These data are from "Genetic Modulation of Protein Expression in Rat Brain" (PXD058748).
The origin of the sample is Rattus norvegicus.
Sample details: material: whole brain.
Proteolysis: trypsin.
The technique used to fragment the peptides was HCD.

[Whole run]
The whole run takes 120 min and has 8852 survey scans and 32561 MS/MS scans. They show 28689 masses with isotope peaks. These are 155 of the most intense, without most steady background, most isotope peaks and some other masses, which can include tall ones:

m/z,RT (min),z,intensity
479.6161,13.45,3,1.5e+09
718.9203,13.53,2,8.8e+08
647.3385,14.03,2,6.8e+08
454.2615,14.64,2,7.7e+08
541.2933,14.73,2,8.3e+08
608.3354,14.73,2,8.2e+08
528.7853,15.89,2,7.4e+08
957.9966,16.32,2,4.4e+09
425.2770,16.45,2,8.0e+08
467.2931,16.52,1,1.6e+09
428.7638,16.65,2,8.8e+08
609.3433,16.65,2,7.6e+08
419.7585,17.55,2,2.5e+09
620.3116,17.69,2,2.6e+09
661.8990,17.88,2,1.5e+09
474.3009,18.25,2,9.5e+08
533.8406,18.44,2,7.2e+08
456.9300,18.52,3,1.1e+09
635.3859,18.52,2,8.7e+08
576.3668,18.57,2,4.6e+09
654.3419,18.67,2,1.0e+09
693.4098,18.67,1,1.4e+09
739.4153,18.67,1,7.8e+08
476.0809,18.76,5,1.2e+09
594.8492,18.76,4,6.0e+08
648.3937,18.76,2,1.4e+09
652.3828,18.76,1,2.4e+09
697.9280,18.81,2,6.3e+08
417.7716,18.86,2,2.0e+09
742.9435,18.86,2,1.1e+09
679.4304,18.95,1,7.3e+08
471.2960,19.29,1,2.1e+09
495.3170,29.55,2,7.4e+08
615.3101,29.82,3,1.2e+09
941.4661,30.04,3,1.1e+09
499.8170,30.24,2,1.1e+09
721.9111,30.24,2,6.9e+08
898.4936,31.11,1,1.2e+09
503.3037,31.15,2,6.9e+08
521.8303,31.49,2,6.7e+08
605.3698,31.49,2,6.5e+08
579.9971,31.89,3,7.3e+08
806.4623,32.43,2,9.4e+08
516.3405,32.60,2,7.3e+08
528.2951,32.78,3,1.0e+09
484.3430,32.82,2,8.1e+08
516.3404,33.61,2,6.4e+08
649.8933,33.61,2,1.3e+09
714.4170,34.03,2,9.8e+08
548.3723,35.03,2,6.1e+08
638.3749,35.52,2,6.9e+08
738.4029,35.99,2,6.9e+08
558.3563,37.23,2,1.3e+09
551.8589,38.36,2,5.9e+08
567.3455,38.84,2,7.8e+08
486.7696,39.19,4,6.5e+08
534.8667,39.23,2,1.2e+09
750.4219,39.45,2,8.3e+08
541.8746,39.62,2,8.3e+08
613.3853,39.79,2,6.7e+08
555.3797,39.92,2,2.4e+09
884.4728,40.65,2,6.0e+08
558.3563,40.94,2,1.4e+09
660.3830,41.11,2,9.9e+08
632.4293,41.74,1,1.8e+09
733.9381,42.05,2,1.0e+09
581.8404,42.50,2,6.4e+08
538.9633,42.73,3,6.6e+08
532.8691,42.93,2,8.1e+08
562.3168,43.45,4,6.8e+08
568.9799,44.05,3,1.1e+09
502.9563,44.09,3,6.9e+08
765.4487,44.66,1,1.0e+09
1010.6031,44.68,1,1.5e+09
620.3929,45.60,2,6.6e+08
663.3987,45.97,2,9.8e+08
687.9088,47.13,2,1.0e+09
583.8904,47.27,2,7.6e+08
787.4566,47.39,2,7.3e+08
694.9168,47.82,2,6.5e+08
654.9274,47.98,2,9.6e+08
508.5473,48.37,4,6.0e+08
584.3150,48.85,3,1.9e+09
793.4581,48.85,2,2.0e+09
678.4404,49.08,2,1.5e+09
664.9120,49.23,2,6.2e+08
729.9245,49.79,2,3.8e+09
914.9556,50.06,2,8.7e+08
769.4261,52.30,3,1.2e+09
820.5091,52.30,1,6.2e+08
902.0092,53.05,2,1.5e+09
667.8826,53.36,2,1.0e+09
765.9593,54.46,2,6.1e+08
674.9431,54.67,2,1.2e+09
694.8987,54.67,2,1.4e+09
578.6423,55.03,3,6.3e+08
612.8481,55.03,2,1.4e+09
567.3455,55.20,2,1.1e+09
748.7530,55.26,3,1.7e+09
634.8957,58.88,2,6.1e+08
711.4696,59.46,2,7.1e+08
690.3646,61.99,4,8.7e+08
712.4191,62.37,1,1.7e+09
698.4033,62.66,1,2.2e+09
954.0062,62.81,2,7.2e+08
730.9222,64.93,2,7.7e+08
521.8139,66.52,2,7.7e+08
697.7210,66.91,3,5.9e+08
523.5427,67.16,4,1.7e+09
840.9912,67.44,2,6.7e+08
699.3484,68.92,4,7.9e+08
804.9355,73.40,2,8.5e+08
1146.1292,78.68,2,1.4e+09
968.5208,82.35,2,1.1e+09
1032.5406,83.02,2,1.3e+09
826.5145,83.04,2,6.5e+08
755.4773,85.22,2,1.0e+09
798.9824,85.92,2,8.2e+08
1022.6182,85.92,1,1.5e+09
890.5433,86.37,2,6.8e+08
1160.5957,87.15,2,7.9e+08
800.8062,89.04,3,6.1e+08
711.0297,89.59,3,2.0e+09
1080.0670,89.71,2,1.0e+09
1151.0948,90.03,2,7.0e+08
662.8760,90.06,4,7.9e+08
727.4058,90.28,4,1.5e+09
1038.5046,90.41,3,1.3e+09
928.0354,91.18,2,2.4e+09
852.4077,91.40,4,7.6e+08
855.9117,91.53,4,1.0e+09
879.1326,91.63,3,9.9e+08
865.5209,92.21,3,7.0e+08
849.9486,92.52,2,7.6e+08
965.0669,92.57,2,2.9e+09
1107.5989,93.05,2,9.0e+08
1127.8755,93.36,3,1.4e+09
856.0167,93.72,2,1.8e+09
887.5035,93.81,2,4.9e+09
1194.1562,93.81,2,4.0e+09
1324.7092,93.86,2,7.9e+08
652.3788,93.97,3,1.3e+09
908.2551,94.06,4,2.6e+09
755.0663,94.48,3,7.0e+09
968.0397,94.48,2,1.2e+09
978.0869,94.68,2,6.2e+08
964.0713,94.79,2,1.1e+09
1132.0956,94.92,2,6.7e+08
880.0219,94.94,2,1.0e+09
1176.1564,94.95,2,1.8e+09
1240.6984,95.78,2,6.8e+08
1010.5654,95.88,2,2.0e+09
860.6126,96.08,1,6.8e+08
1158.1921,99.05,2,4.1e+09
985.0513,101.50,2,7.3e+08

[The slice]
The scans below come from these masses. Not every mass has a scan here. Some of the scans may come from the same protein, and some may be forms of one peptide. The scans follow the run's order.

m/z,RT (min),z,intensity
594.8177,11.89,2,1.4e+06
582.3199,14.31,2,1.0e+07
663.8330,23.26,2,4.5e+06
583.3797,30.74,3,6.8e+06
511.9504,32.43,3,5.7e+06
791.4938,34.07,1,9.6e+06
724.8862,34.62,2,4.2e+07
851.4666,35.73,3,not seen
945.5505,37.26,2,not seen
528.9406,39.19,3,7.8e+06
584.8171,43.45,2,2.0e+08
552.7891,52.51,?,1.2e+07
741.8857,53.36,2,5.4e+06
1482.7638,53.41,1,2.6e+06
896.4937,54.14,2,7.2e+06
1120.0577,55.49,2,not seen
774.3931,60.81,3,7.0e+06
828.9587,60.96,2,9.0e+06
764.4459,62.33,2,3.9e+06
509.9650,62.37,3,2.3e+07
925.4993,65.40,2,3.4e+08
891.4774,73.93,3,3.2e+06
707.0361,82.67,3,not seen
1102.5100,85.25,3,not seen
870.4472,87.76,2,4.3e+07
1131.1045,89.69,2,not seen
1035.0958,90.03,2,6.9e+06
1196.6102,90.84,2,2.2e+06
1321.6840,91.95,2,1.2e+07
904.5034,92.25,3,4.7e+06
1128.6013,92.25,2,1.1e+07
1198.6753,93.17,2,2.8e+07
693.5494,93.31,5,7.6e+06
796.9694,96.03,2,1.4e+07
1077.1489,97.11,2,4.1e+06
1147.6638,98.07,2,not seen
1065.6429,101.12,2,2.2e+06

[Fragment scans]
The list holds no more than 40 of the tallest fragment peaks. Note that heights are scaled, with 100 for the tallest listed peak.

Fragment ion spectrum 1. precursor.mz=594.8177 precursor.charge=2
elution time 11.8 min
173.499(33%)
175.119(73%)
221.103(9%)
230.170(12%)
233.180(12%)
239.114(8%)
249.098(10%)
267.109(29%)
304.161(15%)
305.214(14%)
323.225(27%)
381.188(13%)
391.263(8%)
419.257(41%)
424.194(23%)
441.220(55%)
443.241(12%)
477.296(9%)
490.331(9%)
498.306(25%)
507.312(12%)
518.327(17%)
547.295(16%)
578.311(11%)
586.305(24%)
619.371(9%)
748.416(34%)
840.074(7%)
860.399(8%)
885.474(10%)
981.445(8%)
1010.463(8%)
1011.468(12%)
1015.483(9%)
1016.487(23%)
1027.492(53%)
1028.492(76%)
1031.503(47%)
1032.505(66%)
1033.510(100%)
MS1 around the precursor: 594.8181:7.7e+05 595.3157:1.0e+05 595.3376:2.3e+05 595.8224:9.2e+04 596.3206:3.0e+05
Candidate peptides: {"(tmtpro)-NVTEHER": "99%"}
Fragment matches: 175.12 y1, 304.16 y2, 441.22 y3, 419.26 b1, 518.33 b2, 619.37 b3, 748.42 b4, 885.47 b5, 443.24 b5^2+, 424.19 y3-17, 391.26 a1, 490.33 a2, 586.31 parent-17^2+, 305.21 tag ion

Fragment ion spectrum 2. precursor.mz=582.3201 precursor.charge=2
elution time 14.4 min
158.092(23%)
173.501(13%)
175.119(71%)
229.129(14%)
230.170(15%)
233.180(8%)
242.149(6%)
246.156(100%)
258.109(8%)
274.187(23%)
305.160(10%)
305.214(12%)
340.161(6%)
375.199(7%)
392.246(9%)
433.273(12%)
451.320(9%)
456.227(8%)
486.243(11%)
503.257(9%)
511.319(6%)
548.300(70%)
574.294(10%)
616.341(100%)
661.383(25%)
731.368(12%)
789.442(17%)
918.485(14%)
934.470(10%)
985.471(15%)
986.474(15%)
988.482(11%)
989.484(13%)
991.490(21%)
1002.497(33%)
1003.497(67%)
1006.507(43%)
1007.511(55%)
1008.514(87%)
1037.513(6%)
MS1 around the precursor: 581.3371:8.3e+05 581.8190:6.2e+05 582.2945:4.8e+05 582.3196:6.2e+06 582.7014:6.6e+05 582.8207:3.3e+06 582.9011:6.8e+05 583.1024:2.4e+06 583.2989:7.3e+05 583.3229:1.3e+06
Candidate peptides: {"(tmtpro)-QDLQEAR": "99%"}
Fragment matches: 175.12 y1, 246.16 y2, 375.20 y3, 503.26 y4, 616.34 y5, 731.37 y6, 433.27 b1, 548.30 b2, 661.38 b3, 789.44 b4, 918.49 b5, 158.09 y1-17, 229.13 y2-17, 242.15 int LQ, 258.11 int QE, 305.21 tag ion

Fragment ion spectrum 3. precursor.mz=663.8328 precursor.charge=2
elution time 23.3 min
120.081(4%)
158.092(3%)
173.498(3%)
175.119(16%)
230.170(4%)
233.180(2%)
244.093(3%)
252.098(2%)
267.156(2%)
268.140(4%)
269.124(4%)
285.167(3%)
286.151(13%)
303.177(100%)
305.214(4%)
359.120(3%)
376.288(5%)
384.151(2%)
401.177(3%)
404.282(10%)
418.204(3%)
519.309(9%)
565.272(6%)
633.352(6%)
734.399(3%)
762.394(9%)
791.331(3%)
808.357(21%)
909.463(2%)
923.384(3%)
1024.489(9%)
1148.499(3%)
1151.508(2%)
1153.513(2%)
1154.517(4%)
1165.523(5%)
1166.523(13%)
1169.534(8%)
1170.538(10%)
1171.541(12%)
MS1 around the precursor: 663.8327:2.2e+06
Candidate peptides: {"(tmtpro)-VDNEFDQR": "99%"}
Fragment matches: 175.12 y1, 303.18 y2, 418.20 y3, 565.27 y4, 808.36 y6, 923.38 y7, 404.28 b1, 519.31 b2, 633.35 b3, 762.39 b4, 909.46 b5, 1024.49 b6, 158.09 y1-17, 285.17 y2-18, 286.15 y2-17, 401.18 y3-17, 791.33 y6-17, 376.29 a1, 734.40 a4, 244.09 int NE, 359.12 int DNE, 120.08 imm(F), 305.21 tag ion

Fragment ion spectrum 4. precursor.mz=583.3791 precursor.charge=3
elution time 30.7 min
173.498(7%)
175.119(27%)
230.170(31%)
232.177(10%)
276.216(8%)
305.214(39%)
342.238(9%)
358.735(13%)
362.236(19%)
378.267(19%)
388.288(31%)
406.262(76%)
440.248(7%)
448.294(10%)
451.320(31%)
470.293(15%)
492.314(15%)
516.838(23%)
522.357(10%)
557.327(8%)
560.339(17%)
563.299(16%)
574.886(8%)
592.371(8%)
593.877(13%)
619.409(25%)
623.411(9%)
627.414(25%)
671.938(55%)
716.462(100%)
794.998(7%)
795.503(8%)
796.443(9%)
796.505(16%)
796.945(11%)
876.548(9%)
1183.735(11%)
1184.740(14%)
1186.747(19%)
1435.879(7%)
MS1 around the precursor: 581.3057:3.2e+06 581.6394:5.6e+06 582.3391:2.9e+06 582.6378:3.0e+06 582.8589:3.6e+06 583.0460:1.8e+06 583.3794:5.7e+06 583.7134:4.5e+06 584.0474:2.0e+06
Candidate peptides: {"(tmtpro)-TPPK(tmtpro)PPAK(tmtpro)": "99%"}
Fragment matches: 451.32 y1, 522.36 y2, 619.41 y3, 716.46 y4, 358.74 y4^2+, 574.89 y5^2+, 623.41 y6^2+, 671.94 y7^2+, 448.29 y7^3+, 406.26 b1, 516.84 b4^2+, 378.27 a1, 627.41 int PPK(tmtpro), 795.50 int PK(tmtpro)PPA, 305.21 tag ion

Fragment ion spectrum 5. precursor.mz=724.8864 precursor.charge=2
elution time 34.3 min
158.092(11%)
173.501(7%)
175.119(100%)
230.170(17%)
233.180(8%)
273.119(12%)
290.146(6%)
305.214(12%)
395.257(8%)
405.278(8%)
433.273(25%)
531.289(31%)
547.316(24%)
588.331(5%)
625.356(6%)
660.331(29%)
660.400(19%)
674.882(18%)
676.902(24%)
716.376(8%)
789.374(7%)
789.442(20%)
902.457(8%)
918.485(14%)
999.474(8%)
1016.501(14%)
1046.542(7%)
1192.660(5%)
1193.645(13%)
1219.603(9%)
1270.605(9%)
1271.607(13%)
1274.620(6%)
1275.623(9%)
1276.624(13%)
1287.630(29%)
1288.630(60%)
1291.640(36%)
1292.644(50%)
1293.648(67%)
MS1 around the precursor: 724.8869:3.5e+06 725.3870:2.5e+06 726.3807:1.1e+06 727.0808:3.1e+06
Candidate peptides: {"(tmtpro)-QNLEEQLDR": "99%"}
Fragment matches: 175.12 y1, 290.15 y2, 531.29 y4, 660.33 y5, 789.37 y6, 902.46 y7, 1016.50 y8, 433.27 b1, 547.32 b2, 660.40 b3, 789.44 b4, 918.49 b5, 1046.54 b6, 158.09 y1-17, 273.12 y2-17, 999.47 y8-17, 405.28 a1, 716.38 parent-17^2+, 305.21 tag ion

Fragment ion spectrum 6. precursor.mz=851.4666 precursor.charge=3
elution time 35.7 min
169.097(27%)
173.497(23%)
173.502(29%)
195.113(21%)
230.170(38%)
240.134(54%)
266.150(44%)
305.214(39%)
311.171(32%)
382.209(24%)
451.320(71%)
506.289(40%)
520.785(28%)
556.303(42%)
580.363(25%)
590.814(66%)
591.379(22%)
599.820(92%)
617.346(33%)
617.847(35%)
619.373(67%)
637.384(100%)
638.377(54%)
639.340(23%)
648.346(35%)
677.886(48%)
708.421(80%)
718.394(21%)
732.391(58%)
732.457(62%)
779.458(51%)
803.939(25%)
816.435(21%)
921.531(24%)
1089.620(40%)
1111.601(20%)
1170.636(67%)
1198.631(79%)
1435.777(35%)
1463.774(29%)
Candidate peptides: {"(tmtpro)-RPC(cam)GPPAASPPAPAAAAAGEK(tmtpro)": "99%"}
Fragment matches: 451.32 y1, 580.36 y2, 637.38 y3, 708.42 y4, 779.46 y5, 921.53 y7, 1089.62 y9, 677.89 y12^2+, 718.39 b3, 520.79 b7^2+, 1111.60 b8, 556.30 b8^2+, 1198.63 b9, 599.82 b9^2+, 648.35 b10^2+, 1463.77 b12, 732.39 b12^2+, 816.44 b14^2+, 619.37 y3-18, 590.81 b9-18^2+, 639.34 b10-18^2+, 1170.64 a9, 1435.78 a12, 169.10 int PA, 195.11 int PP, 240.13 int PAA, 266.15 int PPA, 311.17 int APAA, 382.21 int PAAAA, 305.21 tag ion

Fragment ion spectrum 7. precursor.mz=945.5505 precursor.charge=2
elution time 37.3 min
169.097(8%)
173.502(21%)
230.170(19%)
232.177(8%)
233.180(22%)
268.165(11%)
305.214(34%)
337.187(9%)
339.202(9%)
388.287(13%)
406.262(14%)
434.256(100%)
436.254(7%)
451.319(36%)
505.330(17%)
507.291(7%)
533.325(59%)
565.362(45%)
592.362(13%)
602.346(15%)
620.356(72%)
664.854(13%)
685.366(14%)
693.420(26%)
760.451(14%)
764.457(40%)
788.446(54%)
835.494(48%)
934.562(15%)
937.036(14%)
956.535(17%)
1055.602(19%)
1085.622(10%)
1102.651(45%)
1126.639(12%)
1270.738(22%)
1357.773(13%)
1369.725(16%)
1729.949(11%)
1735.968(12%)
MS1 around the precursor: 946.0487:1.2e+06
Candidate peptides: {"(tmtpro)-EVSPAPAVAAQNK(tmtpro)": "99%"}
Fragment matches: 451.32 y1, 565.36 y2, 693.42 y3, 764.46 y4, 835.49 y5, 934.56 y6, 1102.65 y8, 1270.74 y10, 1357.77 y11, 434.26 b1, 533.33 b2, 620.36 b3, 788.45 b5, 956.54 b7, 1055.60 b8, 1126.64 b9, 1085.62 y8-17, 602.35 b3-18, 406.26 a1, 505.33 a2, 592.36 a3, 760.45 a5, 937.04 parent-17^2+, 169.10 int PA, 268.17 int PAV, 337.19 int PAPA, 339.20 int APAV, 436.25 int PAPAV, 507.29 int PAPAVA, 305.21 tag ion

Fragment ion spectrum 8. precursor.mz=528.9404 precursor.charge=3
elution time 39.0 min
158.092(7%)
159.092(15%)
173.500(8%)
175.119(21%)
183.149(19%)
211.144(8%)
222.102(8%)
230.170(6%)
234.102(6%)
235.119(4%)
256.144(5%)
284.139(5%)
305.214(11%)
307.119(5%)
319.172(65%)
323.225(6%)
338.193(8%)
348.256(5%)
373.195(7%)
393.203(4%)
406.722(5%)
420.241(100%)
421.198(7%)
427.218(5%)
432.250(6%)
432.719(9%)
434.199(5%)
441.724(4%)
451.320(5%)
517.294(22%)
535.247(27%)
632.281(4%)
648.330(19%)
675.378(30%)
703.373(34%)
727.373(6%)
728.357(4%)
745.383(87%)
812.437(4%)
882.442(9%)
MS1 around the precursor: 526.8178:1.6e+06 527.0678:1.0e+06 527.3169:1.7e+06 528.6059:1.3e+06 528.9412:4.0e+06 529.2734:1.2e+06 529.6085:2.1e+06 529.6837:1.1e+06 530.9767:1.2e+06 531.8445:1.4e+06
Candidate peptides: {"(tmtpro)-DPWHPLTDGSR": "99%"}
Fragment matches: 175.12 y1, 319.17 y3, 434.20 y4, 535.25 y5, 648.33 y6, 745.38 y7, 373.20 y7^2+, 882.44 y8, 441.72 y8^2+, 420.24 b1, 517.29 b2, 703.37 b3, 158.09 y1-17, 727.37 y7-18, 728.36 y7-17, 432.72 y8-18^2+, 675.38 a3, 183.15 int PL-28, 211.14 int PL, 235.12 int HP, 256.14 int PW-28, 284.14 int PW, 421.20 int PWH, 427.22 int PLTD, 159.09 imm(W), 305.21 tag ion

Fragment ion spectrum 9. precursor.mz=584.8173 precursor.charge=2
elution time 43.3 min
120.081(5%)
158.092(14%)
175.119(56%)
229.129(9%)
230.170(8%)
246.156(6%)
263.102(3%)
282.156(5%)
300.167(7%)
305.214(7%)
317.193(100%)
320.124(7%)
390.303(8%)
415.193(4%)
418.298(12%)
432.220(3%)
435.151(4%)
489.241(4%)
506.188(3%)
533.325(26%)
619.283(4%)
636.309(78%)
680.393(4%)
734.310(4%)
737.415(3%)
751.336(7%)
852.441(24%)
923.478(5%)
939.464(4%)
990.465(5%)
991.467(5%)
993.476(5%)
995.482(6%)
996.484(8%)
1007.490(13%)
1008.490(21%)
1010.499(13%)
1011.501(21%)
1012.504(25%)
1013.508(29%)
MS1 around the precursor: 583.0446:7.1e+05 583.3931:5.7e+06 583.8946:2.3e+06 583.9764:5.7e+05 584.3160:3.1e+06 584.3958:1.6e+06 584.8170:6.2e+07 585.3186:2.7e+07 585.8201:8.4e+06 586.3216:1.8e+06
Candidate peptides: {"(tmtpro)-IDFGDAAR": "99%"}
Fragment matches: 175.12 y1, 246.16 y2, 317.19 y3, 432.22 y4, 489.24 y5, 636.31 y6, 751.34 y7, 418.30 b1, 533.33 b2, 680.39 b3, 737.42 b4, 852.44 b5, 923.48 b6, 158.09 y1-17, 229.13 y2-17, 300.17 y3-17, 415.19 y4-17, 619.28 y6-17, 734.31 y7-17, 390.30 a1, 263.10 int DF, 320.12 int DFG, 435.15 int DFGD, 120.08 imm(F), 305.21 tag ion

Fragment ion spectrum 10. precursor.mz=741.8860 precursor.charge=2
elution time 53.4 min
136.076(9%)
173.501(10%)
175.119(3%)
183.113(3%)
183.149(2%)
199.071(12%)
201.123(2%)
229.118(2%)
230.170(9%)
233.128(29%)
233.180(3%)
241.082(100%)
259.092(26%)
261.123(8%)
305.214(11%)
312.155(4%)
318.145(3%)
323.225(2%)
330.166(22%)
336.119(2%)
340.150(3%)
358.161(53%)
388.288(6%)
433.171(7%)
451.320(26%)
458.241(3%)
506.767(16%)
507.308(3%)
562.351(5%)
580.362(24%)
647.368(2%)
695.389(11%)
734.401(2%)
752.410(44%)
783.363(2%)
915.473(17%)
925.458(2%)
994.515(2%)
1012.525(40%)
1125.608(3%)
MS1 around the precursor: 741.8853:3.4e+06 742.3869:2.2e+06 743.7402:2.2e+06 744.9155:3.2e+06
Candidate peptides: {"(ac)-SEVLPYGDEK(tmtpro)": "99%"}
Fragment matches: 451.32 y1, 580.36 y2, 695.39 y3, 752.41 y4, 915.47 y5, 458.24 y5^2+, 1012.53 y6, 506.77 y6^2+, 1125.61 y7, 259.09 b2, 358.16 b3, 562.35 y2-18, 734.40 y4-18, 994.52 y6-18, 241.08 b2-18, 340.15 b3-18, 330.17 a3, 201.12 int EV-28, 229.12 int EV, 233.13 int PY-28, 261.12 int PY, 318.15 int PYG, 336.12 int YGD, 433.17 int PYGD, 136.08 imm(Y), 305.21 tag ion

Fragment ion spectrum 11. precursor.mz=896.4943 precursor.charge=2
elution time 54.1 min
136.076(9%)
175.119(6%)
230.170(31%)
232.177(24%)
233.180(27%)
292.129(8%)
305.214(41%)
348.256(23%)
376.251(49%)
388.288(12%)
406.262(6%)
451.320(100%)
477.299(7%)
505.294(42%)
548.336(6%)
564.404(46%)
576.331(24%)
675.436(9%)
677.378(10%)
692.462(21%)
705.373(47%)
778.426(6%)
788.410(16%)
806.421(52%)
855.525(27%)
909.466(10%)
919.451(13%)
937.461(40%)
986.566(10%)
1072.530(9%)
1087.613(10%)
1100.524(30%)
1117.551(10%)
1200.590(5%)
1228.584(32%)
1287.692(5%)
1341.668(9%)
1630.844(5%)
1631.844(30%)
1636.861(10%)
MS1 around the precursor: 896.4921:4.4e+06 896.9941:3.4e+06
Candidate peptides: {"(tmtpro)-AEAETMYQIK(tmtpro)": "99%"}
Fragment matches: 451.32 y1, 564.40 y2, 692.46 y3, 855.53 y4, 986.57 y5, 1087.61 y6, 1287.69 y8, 376.25 b1, 505.29 b2, 576.33 b3, 705.37 b4, 806.42 b5, 937.46 b6, 1100.52 b7, 1228.58 b8, 1341.67 b9, 675.44 y3-17, 788.41 b5-18, 919.45 b6-18, 348.26 a1, 477.30 a2, 548.34 a3, 677.38 a4, 778.43 a5, 909.47 a6, 1072.53 a7, 1200.59 a8, 292.13 int YQ, 136.08 imm(Y), 305.21 tag ion

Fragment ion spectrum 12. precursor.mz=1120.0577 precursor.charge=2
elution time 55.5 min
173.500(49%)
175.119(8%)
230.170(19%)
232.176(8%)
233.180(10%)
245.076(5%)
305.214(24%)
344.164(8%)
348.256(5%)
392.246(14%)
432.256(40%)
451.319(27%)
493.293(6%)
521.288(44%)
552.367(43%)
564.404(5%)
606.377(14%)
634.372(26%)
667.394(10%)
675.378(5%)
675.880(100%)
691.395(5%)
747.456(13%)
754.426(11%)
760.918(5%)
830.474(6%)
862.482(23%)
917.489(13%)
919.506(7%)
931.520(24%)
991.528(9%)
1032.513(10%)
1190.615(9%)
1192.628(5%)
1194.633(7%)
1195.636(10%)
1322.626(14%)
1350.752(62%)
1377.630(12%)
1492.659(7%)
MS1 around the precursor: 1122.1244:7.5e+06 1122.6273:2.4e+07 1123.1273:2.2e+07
Candidate peptides: {"(tmtpro)-SEILDESEDYSDTK(tmtpro)": "99%"}
Fragment matches: 451.32 y1, 552.37 y2, 667.39 y3, 754.43 y4, 917.49 y5, 1032.51 y6, 1377.63 y9, 1492.66 y10, 392.25 b1, 521.29 b2, 634.37 b3, 747.46 b4, 862.48 b5, 991.53 b6, 1322.63 b9, 493.29 a2, 606.38 a3, 245.08 int DE, 305.21 tag ion

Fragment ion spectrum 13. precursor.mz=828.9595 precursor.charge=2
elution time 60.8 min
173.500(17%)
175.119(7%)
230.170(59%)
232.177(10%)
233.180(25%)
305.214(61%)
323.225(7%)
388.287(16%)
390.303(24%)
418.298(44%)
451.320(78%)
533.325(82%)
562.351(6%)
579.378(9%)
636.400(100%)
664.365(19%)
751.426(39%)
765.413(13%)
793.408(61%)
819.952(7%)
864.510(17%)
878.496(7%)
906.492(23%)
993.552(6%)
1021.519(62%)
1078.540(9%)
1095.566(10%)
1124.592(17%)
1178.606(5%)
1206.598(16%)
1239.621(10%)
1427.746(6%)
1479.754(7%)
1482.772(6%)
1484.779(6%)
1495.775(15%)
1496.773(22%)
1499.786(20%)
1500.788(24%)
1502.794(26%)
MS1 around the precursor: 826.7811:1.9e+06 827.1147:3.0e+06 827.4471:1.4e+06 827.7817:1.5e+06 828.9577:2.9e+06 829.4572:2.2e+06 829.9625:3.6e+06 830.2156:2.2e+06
Candidate peptides: {"(tmtpro)-LDMEIDGQK(tmtpro)": "99%"}
Fragment matches: 451.32 y1, 579.38 y2, 636.40 y3, 751.43 y4, 864.51 y5, 993.55 y6, 1124.59 y7, 1239.62 y8, 418.30 b1, 533.33 b2, 664.37 b3, 793.41 b4, 906.49 b5, 1021.52 b6, 1078.54 b7, 1206.60 b8, 562.35 y2-17, 390.30 a1, 765.41 a4, 878.50 a5, 1178.61 a8, 819.95 parent-18^2+, 305.21 tag ion

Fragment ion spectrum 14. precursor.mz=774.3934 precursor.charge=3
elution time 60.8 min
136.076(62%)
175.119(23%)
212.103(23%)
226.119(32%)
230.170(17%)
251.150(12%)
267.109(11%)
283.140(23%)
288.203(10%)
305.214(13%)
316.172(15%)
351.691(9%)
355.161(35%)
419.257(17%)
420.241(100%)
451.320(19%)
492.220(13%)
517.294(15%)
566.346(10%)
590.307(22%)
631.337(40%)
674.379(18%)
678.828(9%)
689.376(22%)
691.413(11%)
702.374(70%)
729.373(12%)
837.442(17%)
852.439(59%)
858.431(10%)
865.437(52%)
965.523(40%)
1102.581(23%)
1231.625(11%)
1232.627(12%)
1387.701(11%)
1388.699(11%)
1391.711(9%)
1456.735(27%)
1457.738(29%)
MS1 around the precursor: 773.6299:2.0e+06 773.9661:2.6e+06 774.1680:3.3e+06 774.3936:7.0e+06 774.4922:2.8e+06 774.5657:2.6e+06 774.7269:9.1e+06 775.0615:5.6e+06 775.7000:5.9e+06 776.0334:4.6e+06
Candidate peptides: {"(tmtpro)-DPNAYPQEHLYVMVNAR": "99%"}
Fragment matches: 175.12 y1, 590.31 y5, 689.38 y6, 852.44 y7, 965.52 y8, 1102.58 y9, 1231.63 y10, 1456.74 y12, 420.24 b1, 517.29 b2, 631.34 b3, 702.37 b4, 865.44 b5, 678.83 b9^2+, 674.38 a4, 837.44 a5, 212.10 int PN, 226.12 int PQ, 251.15 int HL, 267.11 int EH, 283.14 int PNA, 355.16 int PQE, 492.22 int PQEH, 136.08 imm(Y), 305.21 tag ion, 1232.63 y10 13C, 1457.74 y12 13C

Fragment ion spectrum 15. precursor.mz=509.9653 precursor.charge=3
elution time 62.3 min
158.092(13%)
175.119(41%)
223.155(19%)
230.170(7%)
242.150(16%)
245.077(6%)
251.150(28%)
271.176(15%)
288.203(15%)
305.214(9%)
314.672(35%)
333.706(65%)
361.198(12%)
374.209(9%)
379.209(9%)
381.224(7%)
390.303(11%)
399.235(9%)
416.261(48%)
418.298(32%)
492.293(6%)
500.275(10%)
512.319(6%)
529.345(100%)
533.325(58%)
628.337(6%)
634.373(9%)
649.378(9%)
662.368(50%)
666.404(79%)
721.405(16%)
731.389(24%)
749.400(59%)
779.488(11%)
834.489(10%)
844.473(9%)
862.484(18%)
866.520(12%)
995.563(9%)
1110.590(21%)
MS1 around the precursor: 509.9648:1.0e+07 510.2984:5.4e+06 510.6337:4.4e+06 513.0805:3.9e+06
Candidate peptides: {"(tmtpro)-IDESIHLQLR": "99%"}
Fragment matches: 175.12 y1, 288.20 y2, 416.26 y3, 529.35 y4, 666.40 y5, 333.71 y5^2+, 779.49 y6, 866.52 y7, 995.56 y8, 1110.59 y9, 418.30 b1, 533.33 b2, 662.37 b3, 749.40 b4, 862.48 b5, 500.28 b6^2+, 158.09 y1-17, 271.18 y2-17, 399.24 y3-17, 512.32 y4-17, 649.38 y5-17, 731.39 b4-18, 844.47 b5-18, 390.30 a1, 634.37 a3, 721.41 a4, 834.49 a5, 223.16 int IH-28, 242.15 int LQ, 245.08 int DE, 251.15 int IH, 379.21 int HLQ, 492.29 int IHLQ, 305.21 tag ion

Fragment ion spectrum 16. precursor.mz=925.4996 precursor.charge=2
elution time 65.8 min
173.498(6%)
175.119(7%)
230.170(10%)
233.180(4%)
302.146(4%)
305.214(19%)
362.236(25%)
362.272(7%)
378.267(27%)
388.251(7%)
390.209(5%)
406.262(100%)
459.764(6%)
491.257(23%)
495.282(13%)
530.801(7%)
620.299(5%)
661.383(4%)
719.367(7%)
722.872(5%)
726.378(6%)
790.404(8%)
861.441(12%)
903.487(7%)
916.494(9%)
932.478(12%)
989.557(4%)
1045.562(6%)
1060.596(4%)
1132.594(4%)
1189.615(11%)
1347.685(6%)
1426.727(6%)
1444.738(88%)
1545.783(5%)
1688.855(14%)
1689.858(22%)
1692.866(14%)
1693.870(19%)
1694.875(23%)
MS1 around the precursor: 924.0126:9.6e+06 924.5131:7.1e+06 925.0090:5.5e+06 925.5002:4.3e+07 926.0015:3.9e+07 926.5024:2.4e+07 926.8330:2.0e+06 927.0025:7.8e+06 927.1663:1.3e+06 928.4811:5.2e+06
Candidate peptides: {"(tmtpro)-TPGTGSLAAAVETASGR": "99%"}
Fragment matches: 175.12 y1, 390.21 y4, 491.26 y5, 620.30 y6, 719.37 y7, 790.40 y8, 861.44 y9, 932.48 y10, 1045.56 y11, 1132.59 y12, 1189.62 y13, 1347.69 y15, 1444.74 y16, 722.87 y16^2+, 406.26 b1, 661.38 b4, 989.56 b8, 1060.60 b9, 302.15 y3-17, 1426.73 y16-18, 378.27 a1, 916.49 parent-18^2+, 305.21 tag ion

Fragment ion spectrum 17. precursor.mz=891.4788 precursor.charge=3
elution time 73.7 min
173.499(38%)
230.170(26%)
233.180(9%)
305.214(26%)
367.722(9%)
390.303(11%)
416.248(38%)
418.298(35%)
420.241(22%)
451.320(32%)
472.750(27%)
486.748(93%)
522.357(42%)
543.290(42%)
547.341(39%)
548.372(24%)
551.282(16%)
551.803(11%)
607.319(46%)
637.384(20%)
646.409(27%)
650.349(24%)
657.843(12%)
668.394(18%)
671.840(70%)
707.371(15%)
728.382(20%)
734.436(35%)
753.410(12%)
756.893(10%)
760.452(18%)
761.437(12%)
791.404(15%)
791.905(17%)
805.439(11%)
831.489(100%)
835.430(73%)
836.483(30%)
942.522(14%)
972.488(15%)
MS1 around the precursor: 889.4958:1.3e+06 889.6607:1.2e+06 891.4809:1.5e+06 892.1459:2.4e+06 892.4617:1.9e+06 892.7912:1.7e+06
Candidate peptides: {"(tmtpro)-DMVGQHLQEIGSIEPPDAK(tmtpro)": "99%"}
Fragment matches: 451.32 y1, 522.36 y2, 637.38 y3, 734.44 y4, 367.72 y4^2+, 831.49 y5, 416.25 y5^2+, 420.24 b1, 551.28 b2, 650.35 b3, 707.37 b4, 835.43 b5, 972.49 b6, 486.75 b6^2+, 543.29 b7^2+, 607.32 b8^2+, 671.84 b9^2+, 728.38 b10^2+, 756.89 b11^2+, 942.52 y6-18, 791.40 b12-18^2+, 305.21 tag ion, 791.91 b12-18^2+ 13C

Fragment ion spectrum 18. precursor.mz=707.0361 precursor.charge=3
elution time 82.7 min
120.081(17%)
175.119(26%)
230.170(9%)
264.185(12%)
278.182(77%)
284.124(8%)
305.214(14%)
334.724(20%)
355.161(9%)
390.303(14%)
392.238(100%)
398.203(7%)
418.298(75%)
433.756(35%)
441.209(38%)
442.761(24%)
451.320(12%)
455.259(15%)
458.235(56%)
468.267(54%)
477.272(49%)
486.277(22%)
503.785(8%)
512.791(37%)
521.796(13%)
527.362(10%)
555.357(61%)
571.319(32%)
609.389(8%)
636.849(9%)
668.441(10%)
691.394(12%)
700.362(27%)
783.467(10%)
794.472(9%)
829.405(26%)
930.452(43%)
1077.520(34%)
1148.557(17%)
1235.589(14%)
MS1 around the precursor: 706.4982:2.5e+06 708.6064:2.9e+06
Candidate peptides: {"(tmtpro)-IHLDTSAFTEELPGER": "99%"}
Fragment matches: 175.12 y1, 458.24 y4, 571.32 y5, 700.36 y6, 829.41 y7, 930.45 y8, 1077.52 y9, 1148.56 y10, 1235.59 y11, 418.30 b1, 555.36 b2, 278.18 b2^2+, 668.44 b3, 334.72 b3^2+, 783.47 b4, 392.24 b4^2+, 442.76 b5^2+, 486.28 b6^2+, 521.80 b7^2+, 441.21 y4-17, 433.76 b5-18^2+, 477.27 b6-18^2+, 512.79 b7-18^2+, 636.85 b9-18^2+, 390.30 a1, 527.36 a2, 284.12 int PGE, 120.08 imm(F), 305.21 tag ion

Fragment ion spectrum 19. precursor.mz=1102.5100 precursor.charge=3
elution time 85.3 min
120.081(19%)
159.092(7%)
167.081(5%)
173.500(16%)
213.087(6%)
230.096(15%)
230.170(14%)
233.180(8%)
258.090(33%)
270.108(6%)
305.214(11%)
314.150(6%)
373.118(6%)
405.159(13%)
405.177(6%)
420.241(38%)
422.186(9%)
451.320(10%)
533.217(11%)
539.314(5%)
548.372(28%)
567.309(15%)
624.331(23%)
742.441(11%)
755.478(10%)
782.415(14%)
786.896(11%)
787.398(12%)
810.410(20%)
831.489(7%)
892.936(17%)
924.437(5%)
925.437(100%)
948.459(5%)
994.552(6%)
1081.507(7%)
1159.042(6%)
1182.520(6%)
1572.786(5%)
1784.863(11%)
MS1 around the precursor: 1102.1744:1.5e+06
Candidate peptides: {"(tmtpro)-DFGWDPC(cam)FQPDGYEQTYAEM(ox)PK(tmtpro)": "90%"}
Fragment matches: 451.32 y1, 548.37 y2, 420.24 b1, 567.31 b2, 624.33 b3, 810.41 b4, 925.44 b5, 1182.52 b7, 831.49 y5-64, 994.55 y6-64, 1572.79 y11-64, 1784.86 y13-64, 539.31 a2, 782.42 a4, 213.09 int DP, 230.10 int PC(cam)-28, 258.09 int PC(cam), 270.11 int PDG, 373.12 int DPC(cam), 405.16 int PC(cam)F, 533.22 int PC(cam)FQ, 120.08 imm(F), 159.09 imm(W), 305.21 tag ion

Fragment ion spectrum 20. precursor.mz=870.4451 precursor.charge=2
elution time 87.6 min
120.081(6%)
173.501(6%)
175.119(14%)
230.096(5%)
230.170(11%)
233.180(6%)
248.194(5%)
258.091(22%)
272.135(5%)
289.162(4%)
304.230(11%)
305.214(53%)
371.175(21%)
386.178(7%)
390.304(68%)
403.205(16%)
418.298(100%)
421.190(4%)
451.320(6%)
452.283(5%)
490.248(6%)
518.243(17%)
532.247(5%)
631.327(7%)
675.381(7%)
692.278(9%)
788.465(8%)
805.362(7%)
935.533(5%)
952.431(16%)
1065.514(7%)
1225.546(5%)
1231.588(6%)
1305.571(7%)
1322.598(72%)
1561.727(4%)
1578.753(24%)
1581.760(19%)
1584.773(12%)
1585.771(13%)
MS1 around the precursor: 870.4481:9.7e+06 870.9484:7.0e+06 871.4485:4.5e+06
Candidate peptides: {"(tmtpro)-LPC(cam)IFIC(cam)ENNR": "99%"}
Fragment matches: 175.12 y1, 289.16 y2, 403.21 y3, 532.25 y4, 692.28 y5, 805.36 y6, 952.43 y7, 1065.51 y8, 1225.55 y9, 1322.60 y10, 418.30 b1, 675.38 b3, 788.47 b4, 935.53 b5, 272.14 y2-17, 386.18 y3-17, 1305.57 y10-17, 390.30 a1, 230.10 int PC(cam)-28, 258.09 int PC(cam), 371.18 int PC(cam)I, 421.19 int C(cam)IF, 518.24 int PC(cam)IF, 631.33 int PC(cam)IFI, 120.08 imm(F), 305.21 tag ion

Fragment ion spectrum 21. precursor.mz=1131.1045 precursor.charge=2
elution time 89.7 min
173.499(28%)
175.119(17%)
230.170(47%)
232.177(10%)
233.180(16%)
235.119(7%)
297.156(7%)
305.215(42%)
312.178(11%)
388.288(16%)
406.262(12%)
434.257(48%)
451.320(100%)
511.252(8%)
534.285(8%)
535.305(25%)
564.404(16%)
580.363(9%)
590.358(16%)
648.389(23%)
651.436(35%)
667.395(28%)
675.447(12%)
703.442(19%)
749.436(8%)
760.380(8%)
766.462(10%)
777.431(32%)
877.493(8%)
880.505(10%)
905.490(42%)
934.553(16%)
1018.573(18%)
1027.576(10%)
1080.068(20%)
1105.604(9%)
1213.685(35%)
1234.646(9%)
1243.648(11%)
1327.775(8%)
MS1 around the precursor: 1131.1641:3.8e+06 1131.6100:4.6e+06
Candidate peptides: {"(tmtpro)-ETLEQLSEFNDSLK(tmtpro)": "90%"}
Fragment matches: 451.32 y1, 564.40 y2, 651.44 y3, 766.46 y4, 880.51 y5, 1027.58 y6, 1243.65 y8, 434.26 b1, 535.31 b2, 648.39 b3, 777.43 b4, 905.49 b5, 1018.57 b6, 1105.60 b7, 1234.65 b8, 749.44 y4-17, 406.26 a1, 877.49 a5, 305.22 tag ion

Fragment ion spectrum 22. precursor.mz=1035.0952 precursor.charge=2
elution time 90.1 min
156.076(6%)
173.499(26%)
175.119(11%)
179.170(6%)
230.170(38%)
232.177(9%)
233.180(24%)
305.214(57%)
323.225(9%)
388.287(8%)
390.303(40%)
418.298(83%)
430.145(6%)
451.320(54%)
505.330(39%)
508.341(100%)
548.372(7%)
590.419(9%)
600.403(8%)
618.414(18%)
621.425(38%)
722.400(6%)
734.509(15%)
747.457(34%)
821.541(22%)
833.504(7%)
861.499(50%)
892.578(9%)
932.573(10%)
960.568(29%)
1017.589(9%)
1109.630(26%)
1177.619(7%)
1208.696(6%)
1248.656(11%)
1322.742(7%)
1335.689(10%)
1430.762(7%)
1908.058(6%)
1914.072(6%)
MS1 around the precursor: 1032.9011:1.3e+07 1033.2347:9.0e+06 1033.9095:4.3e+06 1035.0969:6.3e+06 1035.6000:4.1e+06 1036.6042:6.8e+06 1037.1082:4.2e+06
Candidate peptides: {"(tmtpro)-ISLENVGC(cam)ASLIGK(tmtpro)": "99%"}
Fragment matches: 451.32 y1, 508.34 y2, 621.43 y3, 734.51 y4, 821.54 y5, 892.58 y6, 1109.63 y8, 1208.70 y9, 1322.74 y10, 418.30 b1, 505.33 b2, 618.41 b3, 747.46 b4, 861.50 b5, 960.57 b6, 1017.59 b7, 1177.62 b8, 1248.66 b9, 1335.69 b10, 600.40 b3-18, 1430.76 b11-18, 390.30 a1, 590.42 a3, 833.50 a5, 932.57 a6, 305.21 tag ion

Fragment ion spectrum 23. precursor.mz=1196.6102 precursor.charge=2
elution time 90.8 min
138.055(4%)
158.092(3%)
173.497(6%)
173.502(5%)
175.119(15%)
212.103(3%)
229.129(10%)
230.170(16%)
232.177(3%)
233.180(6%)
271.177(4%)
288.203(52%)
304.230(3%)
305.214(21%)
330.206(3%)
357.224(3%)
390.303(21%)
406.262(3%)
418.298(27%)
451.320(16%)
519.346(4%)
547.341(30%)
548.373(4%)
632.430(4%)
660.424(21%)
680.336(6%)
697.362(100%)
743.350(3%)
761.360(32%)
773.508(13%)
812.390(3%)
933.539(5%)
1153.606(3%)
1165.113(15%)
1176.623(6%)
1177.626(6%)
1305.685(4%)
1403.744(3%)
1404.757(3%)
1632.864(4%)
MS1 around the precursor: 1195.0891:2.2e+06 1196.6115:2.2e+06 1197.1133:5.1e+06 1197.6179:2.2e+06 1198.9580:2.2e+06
Candidate peptides: {"(tmtpro)-IELLC(cam)QDQVLDPNM(ox)DLR": "99%"}
Fragment matches: 175.12 y1, 288.20 y2, 761.36 y6, 418.30 b1, 547.34 b2, 660.42 b3, 773.51 b4, 933.54 b5, 1176.62 b7, 1403.74 b9, 158.09 y1-17, 271.18 y2-17, 697.36 y6-64, 743.35 y6-18, 812.39 y7-64, 390.30 a1, 519.35 a2, 632.43 a3, 212.10 int PN, 305.21 tag ion, 1177.63 b7 13C, 1404.76 b9 13C

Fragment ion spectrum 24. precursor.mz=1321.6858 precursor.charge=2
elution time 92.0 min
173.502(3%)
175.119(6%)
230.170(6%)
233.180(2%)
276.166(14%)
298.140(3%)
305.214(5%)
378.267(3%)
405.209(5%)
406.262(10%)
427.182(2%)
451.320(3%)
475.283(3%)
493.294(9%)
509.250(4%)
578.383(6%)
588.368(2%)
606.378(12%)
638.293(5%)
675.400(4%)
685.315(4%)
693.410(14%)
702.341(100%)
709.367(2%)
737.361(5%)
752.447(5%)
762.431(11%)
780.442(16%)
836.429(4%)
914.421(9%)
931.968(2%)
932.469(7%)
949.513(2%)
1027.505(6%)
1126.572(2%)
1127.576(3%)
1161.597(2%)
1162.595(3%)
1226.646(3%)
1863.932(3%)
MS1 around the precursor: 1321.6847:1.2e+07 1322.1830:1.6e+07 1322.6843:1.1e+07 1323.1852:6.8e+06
Candidate peptides: {"(tmtpro)-TSLSSPPWQEVVLPDPAEETR": "99%"}
Fragment matches: 175.12 y1, 276.17 y2, 405.21 y3, 702.34 y6, 914.42 y8, 1027.51 y9, 1126.57 y10, 931.97 y16^2+, 406.26 b1, 493.29 b2, 606.38 b3, 693.41 b4, 780.44 b5, 685.32 y6-17, 475.28 b2-18, 588.37 b3-18, 675.40 b4-18, 762.43 b5-18, 378.27 a1, 578.38 a3, 752.45 a5, 298.14 int PAE, 427.18 int PAEE, 509.25 int PPWQ, 638.29 int PPWQE, 737.36 int PPWQEV, 305.21 tag ion, 1127.58 y10 13C

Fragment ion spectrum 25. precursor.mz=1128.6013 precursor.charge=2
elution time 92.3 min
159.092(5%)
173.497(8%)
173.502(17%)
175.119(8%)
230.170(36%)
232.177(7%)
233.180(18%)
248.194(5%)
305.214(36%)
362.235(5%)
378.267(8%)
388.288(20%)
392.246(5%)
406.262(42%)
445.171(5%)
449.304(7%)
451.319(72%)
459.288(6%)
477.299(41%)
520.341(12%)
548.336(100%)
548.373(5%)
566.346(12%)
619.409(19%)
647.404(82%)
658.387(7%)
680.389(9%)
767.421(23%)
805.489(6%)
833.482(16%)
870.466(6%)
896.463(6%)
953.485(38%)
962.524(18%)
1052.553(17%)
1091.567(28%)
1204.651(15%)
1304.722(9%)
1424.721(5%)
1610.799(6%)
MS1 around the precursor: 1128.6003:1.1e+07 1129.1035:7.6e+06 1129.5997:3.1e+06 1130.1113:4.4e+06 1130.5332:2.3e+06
Candidate peptides: {"(tmtpro)-TAAVWEEIVGESNDK(tmtpro)": "99%"}
Fragment matches: 451.32 y1, 566.35 y2, 680.39 y3, 767.42 y4, 896.46 y5, 953.49 y6, 1052.55 y7, 406.26 b1, 477.30 b2, 548.34 b3, 647.40 b4, 833.48 b5, 962.52 b6, 1091.57 b7, 1204.65 b8, 459.29 b2-18, 378.27 a1, 449.30 a2, 520.34 a3, 619.41 a4, 805.49 a5, 445.17 int WEE, 159.09 imm(W), 305.21 tag ion

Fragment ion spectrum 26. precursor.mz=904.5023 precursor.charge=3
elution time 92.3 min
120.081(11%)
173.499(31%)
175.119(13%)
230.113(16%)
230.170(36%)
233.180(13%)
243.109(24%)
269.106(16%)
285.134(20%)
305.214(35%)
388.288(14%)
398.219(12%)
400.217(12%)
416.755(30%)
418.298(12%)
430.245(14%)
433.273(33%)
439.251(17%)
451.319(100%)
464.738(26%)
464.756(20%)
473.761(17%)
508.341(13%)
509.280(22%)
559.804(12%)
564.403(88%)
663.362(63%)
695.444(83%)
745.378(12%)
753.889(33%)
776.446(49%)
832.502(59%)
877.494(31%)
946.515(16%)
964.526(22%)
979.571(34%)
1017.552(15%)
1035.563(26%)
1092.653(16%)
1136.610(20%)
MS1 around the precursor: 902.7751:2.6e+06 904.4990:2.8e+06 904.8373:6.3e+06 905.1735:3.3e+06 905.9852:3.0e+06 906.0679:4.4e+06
Candidate peptides: {"(tmtpro)-QTEITSATQNQLLFHMLK(tmtpro)": "99%"}
Fragment matches: 451.32 y1, 564.40 y2, 695.44 y3, 832.50 y4, 416.76 y4^2+, 979.57 y5, 1092.65 y6, 433.27 b1, 663.36 b3, 776.45 b4, 877.49 b5, 964.53 b6, 1035.56 b7, 1136.61 b8, 946.52 b6-18, 1017.55 b7-18, 230.11 int TQ, 243.11 int QN, 269.11 int HM, 285.13 int FH, 398.22 int LFH, 120.08 imm(F), 305.21 tag ion

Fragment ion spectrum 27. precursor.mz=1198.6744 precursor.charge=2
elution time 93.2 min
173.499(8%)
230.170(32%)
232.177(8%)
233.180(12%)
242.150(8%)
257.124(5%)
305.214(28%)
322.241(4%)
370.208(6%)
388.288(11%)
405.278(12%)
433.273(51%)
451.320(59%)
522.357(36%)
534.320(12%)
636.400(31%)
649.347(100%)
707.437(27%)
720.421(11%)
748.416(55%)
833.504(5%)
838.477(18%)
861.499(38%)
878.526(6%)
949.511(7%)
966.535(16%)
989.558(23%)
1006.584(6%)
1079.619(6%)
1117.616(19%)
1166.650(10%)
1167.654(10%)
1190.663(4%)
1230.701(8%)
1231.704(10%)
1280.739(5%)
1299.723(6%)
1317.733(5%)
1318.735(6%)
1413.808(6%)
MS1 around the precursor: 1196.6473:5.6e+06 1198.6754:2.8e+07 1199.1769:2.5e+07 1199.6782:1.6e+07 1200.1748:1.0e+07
Candidate peptides: {"(tmtpro)-QTDVLQQLSIQMANAK(tmtpro)": "99%"}
Fragment matches: 451.32 y1, 522.36 y2, 636.40 y3, 707.44 y4, 838.48 y5, 966.54 y6, 1079.62 y7, 1166.65 y8, 433.27 b1, 534.32 b2, 649.35 b3, 748.42 b4, 861.50 b5, 989.56 b6, 1117.62 b7, 1230.70 b8, 1317.73 b9, 949.51 y6-17, 1299.72 b9-18, 405.28 a1, 720.42 a4, 833.50 a5, 242.15 int LQ, 257.12 int QQ, 370.21 int LQQ, 305.21 tag ion, 1167.65 y8 13C, 1231.70 b8 13C, 1318.74 b9 13C

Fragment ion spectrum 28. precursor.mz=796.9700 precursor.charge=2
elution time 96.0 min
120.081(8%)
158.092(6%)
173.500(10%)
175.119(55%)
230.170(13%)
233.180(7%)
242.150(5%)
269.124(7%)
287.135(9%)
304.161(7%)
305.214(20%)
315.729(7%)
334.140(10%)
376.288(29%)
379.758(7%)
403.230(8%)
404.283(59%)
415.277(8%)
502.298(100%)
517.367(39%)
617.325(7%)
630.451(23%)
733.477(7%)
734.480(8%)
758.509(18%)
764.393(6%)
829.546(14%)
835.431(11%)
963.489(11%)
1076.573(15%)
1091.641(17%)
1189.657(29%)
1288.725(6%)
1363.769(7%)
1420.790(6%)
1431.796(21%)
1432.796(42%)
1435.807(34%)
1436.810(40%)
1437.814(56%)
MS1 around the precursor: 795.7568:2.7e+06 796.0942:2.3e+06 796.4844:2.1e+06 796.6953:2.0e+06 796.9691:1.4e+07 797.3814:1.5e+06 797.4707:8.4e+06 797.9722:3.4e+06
Candidate peptides: {"(tmtpro)-VLLQAFDVVER": "99%"}
Fragment matches: 175.12 y1, 304.16 y2, 403.23 y3, 502.30 y4, 617.33 y5, 764.39 y6, 835.43 y7, 963.49 y8, 1076.57 y9, 1189.66 y10, 404.28 b1, 517.37 b2, 630.45 b3, 758.51 b4, 829.55 b5, 1091.64 b7, 158.09 y1-17, 287.14 y2-17, 376.29 a1, 242.15 int LQ, 334.14 int AFD, 120.08 imm(F), 305.21 tag ion

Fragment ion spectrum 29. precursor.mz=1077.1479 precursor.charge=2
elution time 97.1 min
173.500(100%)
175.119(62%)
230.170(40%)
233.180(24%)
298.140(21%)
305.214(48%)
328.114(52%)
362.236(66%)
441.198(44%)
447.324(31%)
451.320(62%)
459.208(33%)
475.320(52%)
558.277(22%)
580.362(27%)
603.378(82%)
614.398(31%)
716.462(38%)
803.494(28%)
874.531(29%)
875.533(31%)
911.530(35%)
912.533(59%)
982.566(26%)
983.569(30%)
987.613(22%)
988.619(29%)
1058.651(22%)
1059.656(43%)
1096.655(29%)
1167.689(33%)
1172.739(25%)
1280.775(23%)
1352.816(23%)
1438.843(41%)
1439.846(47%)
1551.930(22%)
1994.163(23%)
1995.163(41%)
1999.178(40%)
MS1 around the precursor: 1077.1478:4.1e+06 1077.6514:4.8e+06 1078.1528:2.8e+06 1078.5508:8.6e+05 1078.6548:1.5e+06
Candidate peptides: {"(tmtpro)-GLQLSALALAPAEVQVLR": "99%"}
Fragment matches: 175.12 y1, 614.40 y5, 911.53 y8, 982.57 y9, 362.24 b1, 475.32 b2, 603.38 b3, 716.46 b4, 803.49 b5, 874.53 b6, 987.61 b7, 1058.65 b8, 447.32 a2, 298.14 int PAE, 305.21 tag ion, 875.53 b6 13C, 983.57 y9 13C

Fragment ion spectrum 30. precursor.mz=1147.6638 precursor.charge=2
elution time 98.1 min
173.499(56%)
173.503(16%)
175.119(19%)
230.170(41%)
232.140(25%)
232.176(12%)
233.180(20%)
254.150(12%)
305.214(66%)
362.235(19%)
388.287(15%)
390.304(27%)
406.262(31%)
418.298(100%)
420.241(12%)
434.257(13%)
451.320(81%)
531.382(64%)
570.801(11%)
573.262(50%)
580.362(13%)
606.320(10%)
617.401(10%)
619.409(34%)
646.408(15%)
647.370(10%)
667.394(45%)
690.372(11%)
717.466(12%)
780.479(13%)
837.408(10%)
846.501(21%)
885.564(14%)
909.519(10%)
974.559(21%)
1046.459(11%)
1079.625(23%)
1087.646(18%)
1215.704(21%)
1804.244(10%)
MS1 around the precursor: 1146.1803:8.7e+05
Candidate peptides: {"(tmtpro)-LLWEQLQGLELSEK(tmtpro)": "99%"}
Fragment matches: 451.32 y1, 580.36 y2, 667.39 y3, 780.48 y4, 909.52 y5, 1079.63 y7, 418.30 b1, 531.38 b2, 717.47 b3, 846.50 b4, 974.56 b5, 1087.65 b6, 1215.70 b7, 390.30 a1, 305.21 tag ion

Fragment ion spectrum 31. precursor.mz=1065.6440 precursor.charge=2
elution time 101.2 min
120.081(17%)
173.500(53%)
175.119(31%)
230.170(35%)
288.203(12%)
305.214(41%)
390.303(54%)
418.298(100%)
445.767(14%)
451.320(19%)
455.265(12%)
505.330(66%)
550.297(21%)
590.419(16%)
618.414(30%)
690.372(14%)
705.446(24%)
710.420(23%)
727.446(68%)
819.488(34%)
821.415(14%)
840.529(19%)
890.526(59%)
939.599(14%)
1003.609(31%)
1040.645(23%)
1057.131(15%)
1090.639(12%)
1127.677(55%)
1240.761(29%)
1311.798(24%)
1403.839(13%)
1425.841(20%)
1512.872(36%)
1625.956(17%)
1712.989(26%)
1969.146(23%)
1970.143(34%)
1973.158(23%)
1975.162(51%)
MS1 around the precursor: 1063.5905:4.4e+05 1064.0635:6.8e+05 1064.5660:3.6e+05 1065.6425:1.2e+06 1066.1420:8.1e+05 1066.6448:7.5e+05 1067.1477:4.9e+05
Candidate peptides: {"(tmtpro)-LSLSNAISTVLPLTQLR": "99%"}
Fragment matches: 175.12 y1, 288.20 y2, 727.45 y6, 840.53 y7, 939.60 y8, 1040.65 y9, 1127.68 y10, 1240.76 y11, 1311.80 y12, 1425.84 y13, 1512.87 y14, 1625.96 y15, 1712.99 y16, 418.30 b1, 505.33 b2, 618.41 b3, 705.45 b4, 819.49 b5, 890.53 b6, 1003.61 b7, 1090.64 b8, 1403.84 b11, 710.42 y6-17, 390.30 a1, 590.42 a3, 1057.13 parent-17^2+, 305.21 tag ion

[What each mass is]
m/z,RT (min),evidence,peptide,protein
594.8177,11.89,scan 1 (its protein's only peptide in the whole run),(tmtpro)-NVTEHER,Zzef1 (rests on one peptide)
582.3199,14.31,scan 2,(tmtpro)-QDLQEAR,Gripap1 (or a close relative)
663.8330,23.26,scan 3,(tmtpro)-VDNEFDQR,Dync1h1
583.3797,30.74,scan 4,(tmtpro)-TPPK(tmtpro)PPAK(tmtpro),Nolc1
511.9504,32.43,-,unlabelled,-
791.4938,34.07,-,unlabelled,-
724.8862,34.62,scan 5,(tmtpro)-QNLEEQLDR,Lzic
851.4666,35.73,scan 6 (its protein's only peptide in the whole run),(tmtpro)-RPC(cam)GPPAASPPAPAAAAAGEK(tmtpro),Prr18 (rests on one peptide)
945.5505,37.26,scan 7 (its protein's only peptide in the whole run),(tmtpro)-EVSPAPAVAAQNK(tmtpro),Sipa1l3 (rests on one peptide)
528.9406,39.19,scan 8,(tmtpro)-DPWHPLTDGSR,Pdxp
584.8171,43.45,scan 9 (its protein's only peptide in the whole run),(tmtpro)-IDFGDAAR,Gnai1 (rests on one peptide)
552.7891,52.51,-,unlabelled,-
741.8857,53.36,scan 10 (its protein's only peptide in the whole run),(ac)-SEVLPYGDEK(tmtpro),Camk2n1 (rests on one peptide)
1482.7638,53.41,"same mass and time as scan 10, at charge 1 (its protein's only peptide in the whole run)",(ac)-SEVLPYGDEK(tmtpro),Camk2n1 (rests on one peptide)
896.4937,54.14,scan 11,(tmtpro)-AEAETMYQIK(tmtpro),Krt8 (or a close relative)
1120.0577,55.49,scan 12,(tmtpro)-SEILDESEDYSDTK(tmtpro),Cnnm3
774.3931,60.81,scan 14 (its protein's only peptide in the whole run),(tmtpro)-DPNAYPQEHLYVMVNAR,Clns1a (rests on one peptide)
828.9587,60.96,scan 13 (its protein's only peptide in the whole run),(tmtpro)-LDMEIDGQK(tmtpro),Smarcb1 (rests on one peptide)
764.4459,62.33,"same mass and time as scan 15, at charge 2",(tmtpro)-IDESIHLQLR,Eif3l
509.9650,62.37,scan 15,(tmtpro)-IDESIHLQLR,Eif3l
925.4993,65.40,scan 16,(tmtpro)-TPGTGSLAAAVETASGR,Pdxp
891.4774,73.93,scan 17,(tmtpro)-DMVGQHLQEIGSIEPPDAK(tmtpro),Sun1
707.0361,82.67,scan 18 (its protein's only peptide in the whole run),(tmtpro)-IHLDTSAFTEELPGER,R3hcc1 (rests on one peptide)
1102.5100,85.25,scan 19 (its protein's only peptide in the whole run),(tmtpro)-DFGWDPC(cam)FQPDGYEQTYAEM(ox)PK(tmtpro),Itpa (rests on one peptide)
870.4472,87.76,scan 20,(tmtpro)-LPC(cam)IFIC(cam)ENNR,Pdha1
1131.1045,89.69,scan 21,(tmtpro)-ETLEQLSEFNDSLK(tmtpro),Lzic
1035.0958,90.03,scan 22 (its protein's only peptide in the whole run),(tmtpro)-ISLENVGC(cam)ASLIGK(tmtpro),Ppm1k (rests on one peptide)
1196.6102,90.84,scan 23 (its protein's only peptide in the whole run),(tmtpro)-IELLC(cam)QDQVLDPNM(ox)DLR,Wdr48 (rests on one peptide)
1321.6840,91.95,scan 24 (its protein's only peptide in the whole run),(tmtpro)-TSLSSPPWQEVVLPDPAEETR,Mrpl21 (rests on one peptide)
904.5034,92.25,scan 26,(tmtpro)-QTEITSATQNQLLFHMLK(tmtpro),Kif21a
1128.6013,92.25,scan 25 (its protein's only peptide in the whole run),(tmtpro)-TAAVWEEIVGESNDK(tmtpro),Nucleoporin SEH1 (A6IXW2) (rests on one peptide)
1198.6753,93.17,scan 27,(tmtpro)-QTDVLQQLSIQMANAK(tmtpro),Dync1h1
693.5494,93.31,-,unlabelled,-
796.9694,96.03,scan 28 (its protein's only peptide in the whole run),(tmtpro)-VLLQAFDVVER,Tab1 (rests on one peptide)
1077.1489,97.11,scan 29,(tmtpro)-GLQLSALALAPAEVQVLR,Cnnm3
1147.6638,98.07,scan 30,(tmtpro)-LLWEQLQGLELSEK(tmtpro),Gripap1
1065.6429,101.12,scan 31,(tmtpro)-LSLSNAISTVLPLTQLR,Dync1h1

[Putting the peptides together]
- Scans 2 and 30: 2 peptides of GRIP1 associated protein 1 (Gripap1, A0A8I6ARM9). These scans cover residues 201-214 and 397-403 of its 821 residues. 1 of the peptides could also come from a close relative.
- Scans 3, 27 and 31: 3 peptides of Cytoplasmic dynein 1 heavy chain 1 (Dync1h1, P38650). These scans cover residues 1848-1863, 4254-4261 and 4573-4589 of its 4644 residues.
- Scans 5 and 21: 2 peptides of Protein LZIC (Lzic, Q5PQN7). These scans cover residues 14-22 and 48-61 of its 190 residues.
- Scans 8 and 16: 2 peptides of Chronophin (Pdxp, Q8VD52). These scans cover residues 175-202 of its 309 residues.
- Scans 12 and 29: 2 peptides of Metal transporter (Cnnm3, D4ACK7). These scans cover residues 157-174 and 451-464 of its 711 residues.